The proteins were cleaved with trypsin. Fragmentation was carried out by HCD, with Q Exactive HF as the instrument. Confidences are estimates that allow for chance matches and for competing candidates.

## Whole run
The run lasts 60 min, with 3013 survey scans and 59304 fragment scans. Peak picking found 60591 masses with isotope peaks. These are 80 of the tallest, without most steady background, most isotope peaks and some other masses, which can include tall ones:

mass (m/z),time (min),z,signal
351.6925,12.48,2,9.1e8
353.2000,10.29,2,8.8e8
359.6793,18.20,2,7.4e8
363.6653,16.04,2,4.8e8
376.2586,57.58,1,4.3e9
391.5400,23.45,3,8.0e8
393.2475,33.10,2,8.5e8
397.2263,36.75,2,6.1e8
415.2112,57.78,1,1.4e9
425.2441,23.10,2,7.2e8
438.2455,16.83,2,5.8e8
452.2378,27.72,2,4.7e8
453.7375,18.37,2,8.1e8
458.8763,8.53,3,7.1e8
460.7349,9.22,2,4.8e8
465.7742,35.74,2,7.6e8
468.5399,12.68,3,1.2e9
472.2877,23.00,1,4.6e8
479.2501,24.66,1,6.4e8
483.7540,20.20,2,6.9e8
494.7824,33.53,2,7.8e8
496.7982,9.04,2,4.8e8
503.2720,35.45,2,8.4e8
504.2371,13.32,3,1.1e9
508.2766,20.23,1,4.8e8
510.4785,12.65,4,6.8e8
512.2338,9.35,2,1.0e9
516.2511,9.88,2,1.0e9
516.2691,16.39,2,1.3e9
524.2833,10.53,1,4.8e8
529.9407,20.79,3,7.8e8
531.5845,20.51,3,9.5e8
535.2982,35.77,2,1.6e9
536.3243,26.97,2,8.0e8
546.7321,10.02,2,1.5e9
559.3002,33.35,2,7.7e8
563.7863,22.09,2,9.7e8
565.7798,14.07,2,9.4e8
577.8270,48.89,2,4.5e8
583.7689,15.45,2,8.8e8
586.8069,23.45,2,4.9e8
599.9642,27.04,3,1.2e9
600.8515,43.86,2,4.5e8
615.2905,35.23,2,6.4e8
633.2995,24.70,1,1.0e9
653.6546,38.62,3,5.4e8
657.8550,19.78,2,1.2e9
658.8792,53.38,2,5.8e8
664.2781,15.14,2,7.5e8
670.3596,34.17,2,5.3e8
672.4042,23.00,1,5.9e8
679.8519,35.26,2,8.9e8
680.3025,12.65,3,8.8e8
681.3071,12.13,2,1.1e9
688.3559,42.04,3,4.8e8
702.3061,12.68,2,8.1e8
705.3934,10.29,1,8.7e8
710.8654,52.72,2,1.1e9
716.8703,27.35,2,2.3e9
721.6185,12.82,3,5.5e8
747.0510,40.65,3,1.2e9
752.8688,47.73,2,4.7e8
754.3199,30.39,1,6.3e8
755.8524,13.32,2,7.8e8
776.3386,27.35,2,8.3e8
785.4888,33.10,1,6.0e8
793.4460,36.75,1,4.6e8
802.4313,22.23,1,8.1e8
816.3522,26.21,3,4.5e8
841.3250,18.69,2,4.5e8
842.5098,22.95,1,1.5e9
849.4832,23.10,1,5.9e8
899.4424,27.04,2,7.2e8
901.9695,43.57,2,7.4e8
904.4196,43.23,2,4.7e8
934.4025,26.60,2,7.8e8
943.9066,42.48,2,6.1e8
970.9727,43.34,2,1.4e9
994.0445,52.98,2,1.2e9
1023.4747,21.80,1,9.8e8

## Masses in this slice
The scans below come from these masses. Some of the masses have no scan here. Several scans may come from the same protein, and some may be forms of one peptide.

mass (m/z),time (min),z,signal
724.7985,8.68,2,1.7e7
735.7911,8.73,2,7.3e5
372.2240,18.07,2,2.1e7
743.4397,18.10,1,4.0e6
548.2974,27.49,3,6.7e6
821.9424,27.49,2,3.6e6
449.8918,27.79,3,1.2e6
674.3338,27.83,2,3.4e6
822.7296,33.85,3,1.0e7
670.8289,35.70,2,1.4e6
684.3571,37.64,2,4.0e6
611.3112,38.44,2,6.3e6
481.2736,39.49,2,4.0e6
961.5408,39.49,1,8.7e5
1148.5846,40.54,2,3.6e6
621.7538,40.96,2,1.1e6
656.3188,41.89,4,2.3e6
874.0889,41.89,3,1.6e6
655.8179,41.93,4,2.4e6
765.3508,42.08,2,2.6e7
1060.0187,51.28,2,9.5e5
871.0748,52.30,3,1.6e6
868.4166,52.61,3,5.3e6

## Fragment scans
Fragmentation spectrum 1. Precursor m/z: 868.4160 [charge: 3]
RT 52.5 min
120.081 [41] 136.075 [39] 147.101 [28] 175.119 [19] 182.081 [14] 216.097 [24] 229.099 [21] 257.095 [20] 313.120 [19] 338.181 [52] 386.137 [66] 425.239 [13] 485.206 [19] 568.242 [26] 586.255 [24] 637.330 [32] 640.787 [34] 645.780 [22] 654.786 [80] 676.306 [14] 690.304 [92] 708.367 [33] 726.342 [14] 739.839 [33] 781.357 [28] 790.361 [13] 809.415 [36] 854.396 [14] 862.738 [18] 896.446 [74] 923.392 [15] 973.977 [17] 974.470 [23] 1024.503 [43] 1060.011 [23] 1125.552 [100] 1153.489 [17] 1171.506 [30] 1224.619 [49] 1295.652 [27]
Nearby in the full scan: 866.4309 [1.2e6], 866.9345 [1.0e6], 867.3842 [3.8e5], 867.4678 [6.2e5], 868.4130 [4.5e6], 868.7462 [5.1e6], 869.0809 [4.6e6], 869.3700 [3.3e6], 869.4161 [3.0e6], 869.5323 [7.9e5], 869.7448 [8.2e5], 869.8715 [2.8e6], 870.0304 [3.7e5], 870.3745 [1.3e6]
Peaks accounted for: 175.119: y1 +R, 338.181: y2 +Y, 637.330: y5 +GLE, 708.367: y6 +A, 809.415: y7 +T, 896.446: y8 +S, 1024.503: y9 +Q, 1125.552: y10 +T, 1224.619: y11 +V, 1295.652: y12 +A, 973.977: y17(2+), 1060.011: y19(2+) +TA, 257.095: b2 +C[+39.9949]L, 386.137: b3 +E, 485.206: b4 +V, 586.255: b5 +T, 923.392: b8 +AHE, 1171.506: b10 +FT, 654.786: b11(2+) +H, 690.304: b12(2+) +A, 739.839: b13(2+) +V, 790.361: b14(2+) +T, 854.396: b15(2+) +Q, 568.242: b5-H2O, 1153.489: b10-H2O, 645.780: b11-H2O(2+), 781.357: b14-H2O(2+), 229.099: a2, 862.738: p-NH3(3+), 216.097: int QS, 120.081: imm F, 136.075: imm Y, 974.470: y17(2+) 13C
Best hit: C[+39.9949]LEVTAHEFTHAVTQSTAGLEYR (0.75); anything else (0.25)

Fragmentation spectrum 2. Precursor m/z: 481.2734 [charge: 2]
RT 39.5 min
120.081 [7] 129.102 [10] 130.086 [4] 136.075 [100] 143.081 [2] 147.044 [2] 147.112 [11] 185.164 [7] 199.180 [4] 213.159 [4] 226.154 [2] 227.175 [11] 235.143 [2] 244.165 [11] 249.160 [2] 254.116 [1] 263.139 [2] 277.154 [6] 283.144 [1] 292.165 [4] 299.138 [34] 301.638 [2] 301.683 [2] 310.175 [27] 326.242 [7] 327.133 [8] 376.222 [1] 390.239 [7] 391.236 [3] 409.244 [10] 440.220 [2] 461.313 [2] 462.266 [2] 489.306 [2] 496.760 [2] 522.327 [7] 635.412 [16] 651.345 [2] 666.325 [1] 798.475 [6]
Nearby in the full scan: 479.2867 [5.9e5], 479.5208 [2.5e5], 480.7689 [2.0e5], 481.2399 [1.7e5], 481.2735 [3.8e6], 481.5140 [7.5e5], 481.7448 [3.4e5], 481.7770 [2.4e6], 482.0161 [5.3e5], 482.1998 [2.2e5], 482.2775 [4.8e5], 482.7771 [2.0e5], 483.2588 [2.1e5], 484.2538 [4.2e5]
Peaks accounted for: 147.112: y1 +K, 310.175: y2 +Y, 409.244: y3 +V, 522.327: y4 +L, 635.412: y5 +L, 798.475: y6 +Y, 327.133: b2 +YY, 440.220: b3 +L, 129.102: y1-H2O, 130.086: y1-NH3, 292.165: y2-H2O, 391.236: y3-H2O, 299.138: a2, 185.164: int LV-CO, 199.180: int LL-CO, 213.159: int LV, 227.175: int LL, 235.143: int VY-CO, 249.160: int YL-CO, 263.139: int VY, 277.154: int YL, 326.242: int LLV, 376.222: int LVY, 390.239: int YLL, 489.306: int YLLV, 136.075: imm Y
Best hit: YYLLVYK (0.99)

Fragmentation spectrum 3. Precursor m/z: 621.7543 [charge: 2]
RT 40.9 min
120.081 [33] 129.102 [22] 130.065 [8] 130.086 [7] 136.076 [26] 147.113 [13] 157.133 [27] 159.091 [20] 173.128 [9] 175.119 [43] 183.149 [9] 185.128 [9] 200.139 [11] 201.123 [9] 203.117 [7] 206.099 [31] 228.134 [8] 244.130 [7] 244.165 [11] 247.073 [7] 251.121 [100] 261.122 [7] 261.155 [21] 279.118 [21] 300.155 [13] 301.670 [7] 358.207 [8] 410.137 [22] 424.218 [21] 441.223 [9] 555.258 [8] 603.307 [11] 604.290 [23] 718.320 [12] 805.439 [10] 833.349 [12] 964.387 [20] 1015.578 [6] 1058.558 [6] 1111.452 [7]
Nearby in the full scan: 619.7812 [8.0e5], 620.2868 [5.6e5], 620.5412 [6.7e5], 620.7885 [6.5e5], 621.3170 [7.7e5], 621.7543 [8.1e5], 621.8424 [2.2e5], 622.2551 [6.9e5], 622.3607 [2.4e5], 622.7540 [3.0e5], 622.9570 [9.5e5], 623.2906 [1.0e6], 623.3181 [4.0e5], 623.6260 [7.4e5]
Peaks accounted for: 147.113: y1 +K, 261.155: y2 +N, 424.218: y3 +Y, 555.258: y4 +M, 718.320: y5 +Y, 833.349: y6 +D, 964.387: y7 +M, 1111.452: y8 +F, 279.118: b2 +MF, 129.102: y1-H2O, 130.086: y1-NH3, 244.130: y2-NH3, 251.121: a2, 247.073: int MD, 410.137: int MDY, 120.081: imm F, 136.076: imm Y
Best hit: MFMDYMYNK (0.99)

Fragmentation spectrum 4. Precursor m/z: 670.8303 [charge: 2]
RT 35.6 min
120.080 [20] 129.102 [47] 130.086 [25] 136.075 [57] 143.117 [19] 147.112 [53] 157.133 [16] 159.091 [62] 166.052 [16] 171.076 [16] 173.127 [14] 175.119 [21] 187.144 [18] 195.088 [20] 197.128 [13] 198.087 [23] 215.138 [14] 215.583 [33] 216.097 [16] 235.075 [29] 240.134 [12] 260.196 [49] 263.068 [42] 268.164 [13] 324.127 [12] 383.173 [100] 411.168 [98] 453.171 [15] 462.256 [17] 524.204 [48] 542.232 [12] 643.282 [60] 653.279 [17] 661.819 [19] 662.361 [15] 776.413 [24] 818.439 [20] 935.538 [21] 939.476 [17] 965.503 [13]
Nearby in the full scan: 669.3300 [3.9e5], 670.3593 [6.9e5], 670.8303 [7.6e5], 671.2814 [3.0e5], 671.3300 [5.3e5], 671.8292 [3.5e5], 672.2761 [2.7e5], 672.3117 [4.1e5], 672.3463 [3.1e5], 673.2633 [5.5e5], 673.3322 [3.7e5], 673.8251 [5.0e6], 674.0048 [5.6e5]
Peaks accounted for: 147.112: y1 +K, 462.256: y4 +DTV, 776.413: y7 +NSI, 939.476: y8 +Y, 216.097: b2 +QS, 129.102: y1-H2O, 130.086: y1-NH3, 198.087: b2-H2O, 661.819: p-H2O(2+), 136.075: imm Y, 159.091: imm W
Best hit: QSWYNSIDTVK (0.99)

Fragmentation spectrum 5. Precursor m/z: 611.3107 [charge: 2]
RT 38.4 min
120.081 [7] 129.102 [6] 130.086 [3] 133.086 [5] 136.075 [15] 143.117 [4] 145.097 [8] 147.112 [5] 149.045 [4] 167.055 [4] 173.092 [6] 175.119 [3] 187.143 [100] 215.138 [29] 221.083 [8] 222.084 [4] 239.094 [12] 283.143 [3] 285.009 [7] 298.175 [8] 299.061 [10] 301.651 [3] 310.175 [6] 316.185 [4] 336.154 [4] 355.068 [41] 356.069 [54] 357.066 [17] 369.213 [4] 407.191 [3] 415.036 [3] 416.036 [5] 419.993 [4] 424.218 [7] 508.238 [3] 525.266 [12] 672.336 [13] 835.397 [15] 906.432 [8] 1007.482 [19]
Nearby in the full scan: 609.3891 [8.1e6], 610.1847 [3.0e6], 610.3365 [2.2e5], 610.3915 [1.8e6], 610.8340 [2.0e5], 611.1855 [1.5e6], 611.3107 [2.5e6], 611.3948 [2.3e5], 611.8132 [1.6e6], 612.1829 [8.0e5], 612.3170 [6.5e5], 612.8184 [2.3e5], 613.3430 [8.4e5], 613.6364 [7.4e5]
Peaks accounted for: 147.112: y1 +K, 310.175: y2 +Y, 424.218: y3 +N, 525.266: y4 +T, 672.336: y5 +F, 835.397: y6 +Y, 906.432: y7 +A, 1007.482: y8 +T, 215.138: b2 +TL, 316.185: b3 +T, 129.102: y1-H2O, 130.086: y1-NH3, 407.191: y3-NH3, 508.238: y4-NH3, 298.175: b3-H2O, 369.213: b4-H2O, 187.143: a2, 145.097: int TA-CO, 173.092: int TA, 336.154: int TAY, 120.081: imm F, 136.075: imm Y
Best hit: TLTAYFTNYK (0.99)

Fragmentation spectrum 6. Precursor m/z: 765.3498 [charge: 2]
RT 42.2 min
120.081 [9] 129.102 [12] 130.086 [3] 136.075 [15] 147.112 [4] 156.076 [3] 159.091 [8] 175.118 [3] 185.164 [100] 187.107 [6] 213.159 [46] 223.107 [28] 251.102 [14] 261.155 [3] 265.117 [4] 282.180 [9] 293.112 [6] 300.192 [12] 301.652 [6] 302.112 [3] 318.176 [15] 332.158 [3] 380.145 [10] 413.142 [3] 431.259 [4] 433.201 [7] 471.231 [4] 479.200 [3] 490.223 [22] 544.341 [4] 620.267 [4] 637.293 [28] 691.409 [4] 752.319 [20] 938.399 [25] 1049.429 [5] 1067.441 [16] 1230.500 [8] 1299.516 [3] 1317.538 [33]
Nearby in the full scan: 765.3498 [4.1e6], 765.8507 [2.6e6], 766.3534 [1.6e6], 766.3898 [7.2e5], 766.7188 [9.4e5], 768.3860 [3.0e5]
Peaks accounted for: 147.112: y1 +K, 261.155: y2 +N, 318.176: y3 +G, 433.201: y4 +D, 490.223: y5 +G, 637.293: y6 +F, 752.319: y7 +D, 938.399: y8 +W, 1067.441: y9 +E, 1230.500: y10 +Y, 1317.538: y11 +S, 213.159: b2 +IV, 300.192: b3 +S, 129.102: y1-H2O, 130.086: y1-NH3, 620.267: y6-NH3, 1049.429: y9-H2O, 1299.516: y11-H2O, 282.180: b3-H2O, 185.164: a2, 187.107: int VS, 223.107: int SY-CO, 251.102: int SY, 265.117: int YE-CO, 293.112: int YE, 302.112: int WD, 380.145: int SYE, 120.081: imm F, 136.075: imm Y, 159.091: imm W
Best hit: IVSYEWDFGDGNK (0.99)

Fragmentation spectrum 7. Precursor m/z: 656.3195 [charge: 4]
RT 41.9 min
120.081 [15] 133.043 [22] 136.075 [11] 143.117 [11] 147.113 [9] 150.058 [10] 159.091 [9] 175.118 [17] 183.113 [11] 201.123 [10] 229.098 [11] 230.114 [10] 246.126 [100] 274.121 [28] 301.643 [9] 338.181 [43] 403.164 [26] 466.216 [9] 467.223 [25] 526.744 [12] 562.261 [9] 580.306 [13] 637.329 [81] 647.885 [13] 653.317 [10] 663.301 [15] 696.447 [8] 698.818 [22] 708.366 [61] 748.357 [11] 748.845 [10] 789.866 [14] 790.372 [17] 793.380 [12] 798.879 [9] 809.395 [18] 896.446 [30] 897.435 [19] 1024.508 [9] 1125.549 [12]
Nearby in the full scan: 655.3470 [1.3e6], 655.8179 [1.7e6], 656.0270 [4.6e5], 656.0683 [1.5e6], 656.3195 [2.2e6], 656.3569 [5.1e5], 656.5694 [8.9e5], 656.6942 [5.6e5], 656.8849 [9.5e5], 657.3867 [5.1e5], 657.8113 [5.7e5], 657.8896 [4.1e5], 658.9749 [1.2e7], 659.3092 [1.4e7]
Peaks accounted for: 175.118: y1 +R, 338.181: y2 +Y, 467.223: y3 +E, 580.306: y4 +L, 637.329: y5 +G, 708.366: y6 +A, 896.446: y8 +ST, 1024.508: y9 +Q, 1125.549: y10 +T, 274.121: b2 +C[+57.0215]L, 403.164: b3 +E, 663.301: b11(2+), 698.818: b12(2+) +A, 466.216: b12(3+), 748.357: b13(2+) +V, 798.879: b14(2+) +T, 789.866: b14-H2O(2+), 133.043: a1, 246.126: a2, 183.113: int VT-H2O, 201.123: int VT, 230.114: int TQ, 120.081: imm F, 136.075: imm Y, 790.372: b14-H2O(2+) 13C
Best hit: C[+57.0215]LEVTAHEFTHAVTQSTAGLEYR via the M+2 peak (0.99)

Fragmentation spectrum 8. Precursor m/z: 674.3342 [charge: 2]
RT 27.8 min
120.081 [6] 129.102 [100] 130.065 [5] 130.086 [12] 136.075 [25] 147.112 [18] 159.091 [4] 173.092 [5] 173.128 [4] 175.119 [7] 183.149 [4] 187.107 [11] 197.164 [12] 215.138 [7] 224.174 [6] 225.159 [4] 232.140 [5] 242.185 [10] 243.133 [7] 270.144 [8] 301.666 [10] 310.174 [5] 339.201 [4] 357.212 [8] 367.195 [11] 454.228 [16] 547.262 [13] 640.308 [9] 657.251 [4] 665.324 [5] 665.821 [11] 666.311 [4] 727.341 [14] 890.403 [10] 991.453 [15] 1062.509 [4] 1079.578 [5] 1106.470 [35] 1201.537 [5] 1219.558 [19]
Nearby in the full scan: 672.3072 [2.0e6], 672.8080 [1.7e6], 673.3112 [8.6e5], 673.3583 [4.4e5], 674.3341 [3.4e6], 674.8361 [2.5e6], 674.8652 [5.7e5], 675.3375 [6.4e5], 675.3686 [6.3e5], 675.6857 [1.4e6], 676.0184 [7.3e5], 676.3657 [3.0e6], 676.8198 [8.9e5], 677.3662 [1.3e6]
Peaks accounted for: 147.112: y1 +K, 310.174: y2 +Y, 367.195: y3 +G, 454.228: y4 +S, 640.308: y5 +W, 727.341: y6 +S, 890.403: y7 +Y, 991.453: y8 +T, 1106.470: y9 +D, 1219.558: y10 +L, 242.185: b2 +KL, 357.212: b3 +D, 1201.537: b10, 129.102: y1-H2O, 130.086: y1-NH3, 224.174: b2-H2O, 225.159: b2-NH3, 339.201: b3-H2O, 665.324: p-H2O(2+), 665.821: p-NH3(2+), 136.075: imm Y, 159.091: imm W
Best hit: KLDTYSWSGYK (0.99)

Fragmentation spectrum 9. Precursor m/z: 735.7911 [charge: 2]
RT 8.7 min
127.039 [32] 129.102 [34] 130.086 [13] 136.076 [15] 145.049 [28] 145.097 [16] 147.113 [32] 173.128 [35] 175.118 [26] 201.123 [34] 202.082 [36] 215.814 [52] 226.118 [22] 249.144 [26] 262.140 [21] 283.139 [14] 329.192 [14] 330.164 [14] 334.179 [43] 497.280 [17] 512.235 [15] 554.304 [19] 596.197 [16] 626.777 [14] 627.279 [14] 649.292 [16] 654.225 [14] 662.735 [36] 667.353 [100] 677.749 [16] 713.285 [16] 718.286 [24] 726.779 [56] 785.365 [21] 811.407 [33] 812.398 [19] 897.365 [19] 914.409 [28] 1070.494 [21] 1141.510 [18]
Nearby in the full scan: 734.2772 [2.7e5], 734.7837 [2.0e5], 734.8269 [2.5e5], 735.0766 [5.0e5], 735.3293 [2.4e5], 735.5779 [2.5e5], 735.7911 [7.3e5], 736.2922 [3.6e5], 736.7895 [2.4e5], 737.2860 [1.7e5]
Peaks accounted for: 147.113: y1 +K, 262.140: y2 +D, 512.235: y4 +SY, 649.292: y5 +H, 202.082: b2 +SN, 596.197: b5 +EE[+21.9819]N, 662.735: b11(2+), 129.102: y1-H2O, 130.086: y1-NH3, 654.225: b11-NH3(2+), 726.779: p-H2O(2+), 136.076: imm Y
Best hit: SNEENPEHSYDK with a sodium ion in place of a proton (+21.982 Da) (unlocalised) (0.90)

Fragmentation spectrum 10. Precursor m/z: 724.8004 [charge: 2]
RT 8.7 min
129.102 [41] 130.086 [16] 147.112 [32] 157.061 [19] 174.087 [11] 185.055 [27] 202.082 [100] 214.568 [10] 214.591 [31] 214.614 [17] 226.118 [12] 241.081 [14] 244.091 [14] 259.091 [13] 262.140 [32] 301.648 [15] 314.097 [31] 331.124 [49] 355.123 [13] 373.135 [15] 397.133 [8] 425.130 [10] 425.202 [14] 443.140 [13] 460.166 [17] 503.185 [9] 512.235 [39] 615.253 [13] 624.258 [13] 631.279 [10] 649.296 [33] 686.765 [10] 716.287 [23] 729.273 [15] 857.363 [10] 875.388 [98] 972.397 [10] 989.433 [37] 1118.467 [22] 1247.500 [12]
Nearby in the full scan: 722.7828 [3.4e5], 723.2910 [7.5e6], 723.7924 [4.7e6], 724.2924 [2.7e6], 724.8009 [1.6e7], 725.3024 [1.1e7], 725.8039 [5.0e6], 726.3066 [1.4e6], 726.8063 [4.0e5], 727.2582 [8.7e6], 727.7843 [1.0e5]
Against scan 9, the neutral mass is about 21.98 Da lighter. The peaks in common include that scan's b2, y1, y2, y4 and y5.
Peaks accounted for: 147.112: y1 +K, 262.140: y2 +D, 425.202: y3 +Y, 512.235: y4 +S, 649.296: y5 +H, 875.388: y7 +PE, 989.433: y8 +N, 1118.467: y9 +E, 624.258: y10(2+) +E, 202.082: b2 +SN, 331.124: b3 +E, 460.166: b4 +E, 129.102: y1-H2O, 130.086: y1-NH3, 631.279: y5-H2O, 972.397: y8-NH3, 615.253: y10-H2O(2+), 185.055: b2-NH3, 314.097: b3-NH3, 443.140: b4-NH3, 174.087: a2, 716.287: p-NH3(2+), 241.081: int EE-H2O, 244.091: int NE, 259.091: int EE, 355.123: int NEE-H2O, 373.135: int NEE, 503.185: int HSYD
Best hit: SNEENPEHSYDK (0.99)

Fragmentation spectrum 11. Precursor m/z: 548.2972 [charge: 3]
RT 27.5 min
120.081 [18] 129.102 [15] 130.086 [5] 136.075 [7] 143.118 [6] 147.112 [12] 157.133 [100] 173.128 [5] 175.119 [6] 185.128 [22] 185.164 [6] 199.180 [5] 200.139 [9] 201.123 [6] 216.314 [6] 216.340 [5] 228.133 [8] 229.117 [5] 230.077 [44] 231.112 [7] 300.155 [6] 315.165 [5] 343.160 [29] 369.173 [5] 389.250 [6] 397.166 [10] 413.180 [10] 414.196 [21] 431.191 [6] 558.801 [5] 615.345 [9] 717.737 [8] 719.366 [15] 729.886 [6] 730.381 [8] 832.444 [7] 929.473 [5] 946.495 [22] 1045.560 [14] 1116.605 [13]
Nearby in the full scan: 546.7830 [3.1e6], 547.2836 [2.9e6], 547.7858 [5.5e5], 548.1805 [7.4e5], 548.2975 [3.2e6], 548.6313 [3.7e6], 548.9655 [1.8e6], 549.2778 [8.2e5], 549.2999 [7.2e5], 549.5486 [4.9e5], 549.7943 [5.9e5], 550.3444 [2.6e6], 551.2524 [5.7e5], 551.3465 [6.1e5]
Peaks accounted for: 147.112: y1 +K, 389.250: y3 +NK, 719.366: y6 +SNE, 832.444: y7 +L, 946.495: y8 +N, 1045.560: y9 +V, 1116.605: y10 +A, 558.801: y10(2+), 615.345: y11(2+) +L, 729.886: y13(2+) +DN, 185.128: b2 +AI, 300.155: b3 +D, 414.196: b4 +N, 129.102: y1-H2O, 130.086: y1-NH3, 929.473: y8-NH3, 157.133: a2, 173.128: int LS-CO, 200.139: int NL-CO, 201.123: int LS, 228.133: int NL, 229.117: int ID, 230.077: int DN, 315.165: int NLS, 343.160: int IDN, 730.381: y13(2+) 13C
Best hit: AIDNLAVNLSNENKK (0.99)

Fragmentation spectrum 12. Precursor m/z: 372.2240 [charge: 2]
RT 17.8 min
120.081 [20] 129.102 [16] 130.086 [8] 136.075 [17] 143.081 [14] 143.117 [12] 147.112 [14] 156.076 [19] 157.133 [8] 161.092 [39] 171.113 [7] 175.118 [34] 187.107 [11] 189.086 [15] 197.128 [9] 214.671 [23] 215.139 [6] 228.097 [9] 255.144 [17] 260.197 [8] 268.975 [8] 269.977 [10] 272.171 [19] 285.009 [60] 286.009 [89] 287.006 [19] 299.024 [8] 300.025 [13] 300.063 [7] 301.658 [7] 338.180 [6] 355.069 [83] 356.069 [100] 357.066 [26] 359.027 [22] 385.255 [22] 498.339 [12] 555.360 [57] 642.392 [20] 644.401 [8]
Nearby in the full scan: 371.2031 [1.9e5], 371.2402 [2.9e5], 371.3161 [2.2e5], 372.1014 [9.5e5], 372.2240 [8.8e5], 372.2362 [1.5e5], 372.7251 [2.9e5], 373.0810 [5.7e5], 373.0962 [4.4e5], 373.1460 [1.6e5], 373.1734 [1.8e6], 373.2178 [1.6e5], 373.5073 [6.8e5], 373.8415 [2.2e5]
Peaks accounted for: 175.118: y1 +R, 272.171: y2 +P, 385.255: y3 +L, 498.339: y4 +I, 555.360: y5 +G, 642.392: y6 +S, 189.086: b2 +TS, 255.144: y2-NH3, 228.097: b3-H2O, 161.092: a2
Best hit: TSGILPR (0.99)

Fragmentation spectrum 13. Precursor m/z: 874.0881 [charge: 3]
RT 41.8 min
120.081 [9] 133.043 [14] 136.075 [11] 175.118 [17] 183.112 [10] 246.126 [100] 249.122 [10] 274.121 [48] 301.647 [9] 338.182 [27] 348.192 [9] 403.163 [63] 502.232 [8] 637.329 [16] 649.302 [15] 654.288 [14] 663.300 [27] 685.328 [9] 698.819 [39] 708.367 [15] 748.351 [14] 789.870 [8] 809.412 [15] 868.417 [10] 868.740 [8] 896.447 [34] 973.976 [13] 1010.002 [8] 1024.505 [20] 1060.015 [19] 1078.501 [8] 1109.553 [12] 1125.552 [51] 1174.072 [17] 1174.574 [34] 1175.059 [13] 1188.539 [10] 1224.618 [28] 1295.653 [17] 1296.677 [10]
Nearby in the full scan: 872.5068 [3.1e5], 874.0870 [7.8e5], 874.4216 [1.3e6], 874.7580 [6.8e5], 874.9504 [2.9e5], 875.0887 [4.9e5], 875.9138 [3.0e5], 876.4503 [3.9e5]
Peaks accounted for: 175.118: y1 +R, 338.182: y2 +Y, 637.329: y5 +GLE, 708.367: y6 +A, 809.412: y7 +T, 896.447: y8 +S, 1024.505: y9 +Q, 1125.552: y10 +T, 1224.618: y11 +V, 1295.653: y12 +A, 973.976: y17(2+), 1060.015: y19(2+) +TA, 1109.553: y20(2+) +V, 1174.072: y21(2+) +E, 274.121: b2 +C[+57.0215]L, 403.163: b3 +E, 502.232: b4 +V, 1188.539: b10, 663.300: b11(2+) +H, 698.819: b12(2+) +A, 748.351: b13(2+) +V, 654.288: b11-H2O(2+), 789.870: b14-H2O(2+), 133.043: a1, 246.126: a2, 868.417: p-NH3(3+), 249.122: int FT, 120.081: imm F, 136.075: imm Y, 1174.574: y21(2+) 13C
Best hit: C[+57.0215]LEVTAHEFTHAVTQSTAGLEYR (0.99)

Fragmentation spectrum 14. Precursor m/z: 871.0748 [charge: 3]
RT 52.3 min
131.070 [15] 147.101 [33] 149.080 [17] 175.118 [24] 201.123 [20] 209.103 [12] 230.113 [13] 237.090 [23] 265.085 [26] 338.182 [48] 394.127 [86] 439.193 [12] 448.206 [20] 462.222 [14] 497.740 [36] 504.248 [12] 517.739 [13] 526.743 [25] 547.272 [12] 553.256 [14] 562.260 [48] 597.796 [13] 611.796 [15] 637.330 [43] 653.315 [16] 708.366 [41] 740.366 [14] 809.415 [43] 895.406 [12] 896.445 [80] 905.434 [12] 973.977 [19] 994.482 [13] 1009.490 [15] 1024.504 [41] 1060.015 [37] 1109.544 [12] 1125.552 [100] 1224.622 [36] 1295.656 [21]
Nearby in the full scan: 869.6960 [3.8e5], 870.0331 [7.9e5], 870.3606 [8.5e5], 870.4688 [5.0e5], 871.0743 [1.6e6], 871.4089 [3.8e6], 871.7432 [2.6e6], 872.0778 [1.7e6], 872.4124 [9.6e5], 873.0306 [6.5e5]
Compared with scan 13, this peptide measures about 9.04 Da lighter. Shared peaks include scan 13's y8, y9, y10, y11, y12, y17(2+), y19(2+) and y20(2+). Shifted by that mass: scan 13's b2 to 265.085, b3 to 394.127.
Peaks accounted for: 175.118: y1 +R, 338.182: y2 +Y, 637.330: y5 +GLE, 708.366: y6 +A, 809.415: y7 +T, 896.445: y8 +S, 1024.504: y9 +Q, 1125.552: y10 +T, 1224.622: y11 +V, 1295.656: y12 +A, 905.434: y16(2+), 973.977: y17(2+) +H, 1009.490: y18(2+) +A, 1060.015: y19(2+) +T, 1109.544: y20(2+) +V, 265.085: b2 +C[+47.9847]L, 394.127: b3 +E, 237.090: a2, 201.123: int VT, 209.103: int AH, 230.113: int TQ, 439.193: int TAHE
Best hit: C[+47.9847]LEVTAHEFTHAVTQSTAGLEYR (0.85); anything else (0.15)

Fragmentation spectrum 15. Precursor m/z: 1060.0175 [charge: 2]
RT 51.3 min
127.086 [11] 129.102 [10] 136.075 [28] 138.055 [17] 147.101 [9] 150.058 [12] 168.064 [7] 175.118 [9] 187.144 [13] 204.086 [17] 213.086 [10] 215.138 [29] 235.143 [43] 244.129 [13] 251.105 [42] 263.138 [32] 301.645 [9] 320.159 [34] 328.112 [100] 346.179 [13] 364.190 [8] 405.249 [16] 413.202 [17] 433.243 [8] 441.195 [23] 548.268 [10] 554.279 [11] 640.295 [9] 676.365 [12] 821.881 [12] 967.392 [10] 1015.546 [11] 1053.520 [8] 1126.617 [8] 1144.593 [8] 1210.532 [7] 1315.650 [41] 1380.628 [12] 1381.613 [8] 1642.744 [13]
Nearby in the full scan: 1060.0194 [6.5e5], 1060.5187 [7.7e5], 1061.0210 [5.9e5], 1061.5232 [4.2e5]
Peaks accounted for: 150.058: y1 +M, 251.105: y2 +T, 364.190: y3 +L, 263.138: b2 +VY, 320.159: b3 +G, 433.243: b4 +I, 548.268: b5 +D, 676.365: b6 +K, 1015.546: b9 +PLE, 1144.593: b10 +E, 1315.650: b12 +GN, 1642.744: b15 +PDD, 821.881: b15(2+), 346.179: y3-H2O, 235.143: a2, 405.249: a4, 187.144: int LT-CO, 213.086: int PD, 215.138: int LT, 244.129: int DK, 328.112: int PDD, 441.195: int PDDI, 554.279: int PDDIL, 640.295: int PLEEGN, 136.075: imm Y
Best hit: VYGIDKPLEEGNPDDILTM (0.99)

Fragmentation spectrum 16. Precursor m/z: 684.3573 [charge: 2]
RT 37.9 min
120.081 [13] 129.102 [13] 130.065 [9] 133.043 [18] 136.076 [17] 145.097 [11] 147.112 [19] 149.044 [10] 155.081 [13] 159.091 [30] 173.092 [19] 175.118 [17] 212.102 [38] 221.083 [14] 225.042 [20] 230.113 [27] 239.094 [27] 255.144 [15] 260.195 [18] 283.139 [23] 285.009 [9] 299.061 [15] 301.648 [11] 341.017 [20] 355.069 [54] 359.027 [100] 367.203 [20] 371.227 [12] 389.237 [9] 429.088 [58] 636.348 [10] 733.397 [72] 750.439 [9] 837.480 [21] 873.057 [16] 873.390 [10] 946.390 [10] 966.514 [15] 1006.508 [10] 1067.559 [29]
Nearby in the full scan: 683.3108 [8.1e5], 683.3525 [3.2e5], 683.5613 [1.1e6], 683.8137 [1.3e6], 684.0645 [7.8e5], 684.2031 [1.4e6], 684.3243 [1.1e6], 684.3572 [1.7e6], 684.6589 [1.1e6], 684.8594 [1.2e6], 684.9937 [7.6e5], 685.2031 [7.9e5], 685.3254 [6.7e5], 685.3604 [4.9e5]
Peaks accounted for: 147.112: y1 +K, 260.195: y2 +I, 389.237: y3 +E, 750.439: y6 +FTI, 837.480: y7 +S, 966.514: y8 +E, 1067.559: y9 +T, 230.113: b3 +GAT, 129.102: y1-H2O, 371.227: y3-H2O, 367.203: y6-NH3(2+), 212.102: b3-H2O, 283.139: b4-H2O, 120.081: imm F
Best hit: GATATESFTIEIK (0.99)

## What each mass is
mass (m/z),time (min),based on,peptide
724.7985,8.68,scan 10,SNEENPEHSYDK
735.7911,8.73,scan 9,"SNEENPEHSYDK, carrying a sodium ion in place of a proton (+21.982 Da) at an undetermined site"
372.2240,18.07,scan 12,TSGILPR
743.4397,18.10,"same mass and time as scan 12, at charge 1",TSGILPR
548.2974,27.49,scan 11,AIDNLAVNLSNENKK
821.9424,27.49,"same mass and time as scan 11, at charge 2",AIDNLAVNLSNENKK
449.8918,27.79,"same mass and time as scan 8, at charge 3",KLDTYSWSGYK
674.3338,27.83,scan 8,KLDTYSWSGYK
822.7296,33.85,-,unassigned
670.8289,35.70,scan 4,QSWYNSIDTVK
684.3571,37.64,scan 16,GATATESFTIEIK
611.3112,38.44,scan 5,TLTAYFTNYK
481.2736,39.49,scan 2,YYLLVYK
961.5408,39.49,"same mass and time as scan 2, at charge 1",YYLLVYK
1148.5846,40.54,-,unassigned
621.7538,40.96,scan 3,MFMDYMYNK
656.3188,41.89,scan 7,C[+57.0215]LEVTAHEFTHAVTQSTAGLEYR via the M+2 peak
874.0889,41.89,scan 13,C[+57.0215]LEVTAHEFTHAVTQSTAGLEYR
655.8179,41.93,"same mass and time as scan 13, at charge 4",C[+57.0215]LEVTAHEFTHAVTQSTAGLEYR
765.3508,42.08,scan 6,IVSYEWDFGDGNK
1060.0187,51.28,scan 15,VYGIDKPLEEGNPDDILTM
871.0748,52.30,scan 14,C[+47.9847]LEVTAHEFTHAVTQSTAGLEYR
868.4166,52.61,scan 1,C[+39.9949]LEVTAHEFTHAVTQSTAGLEYR (uncertain)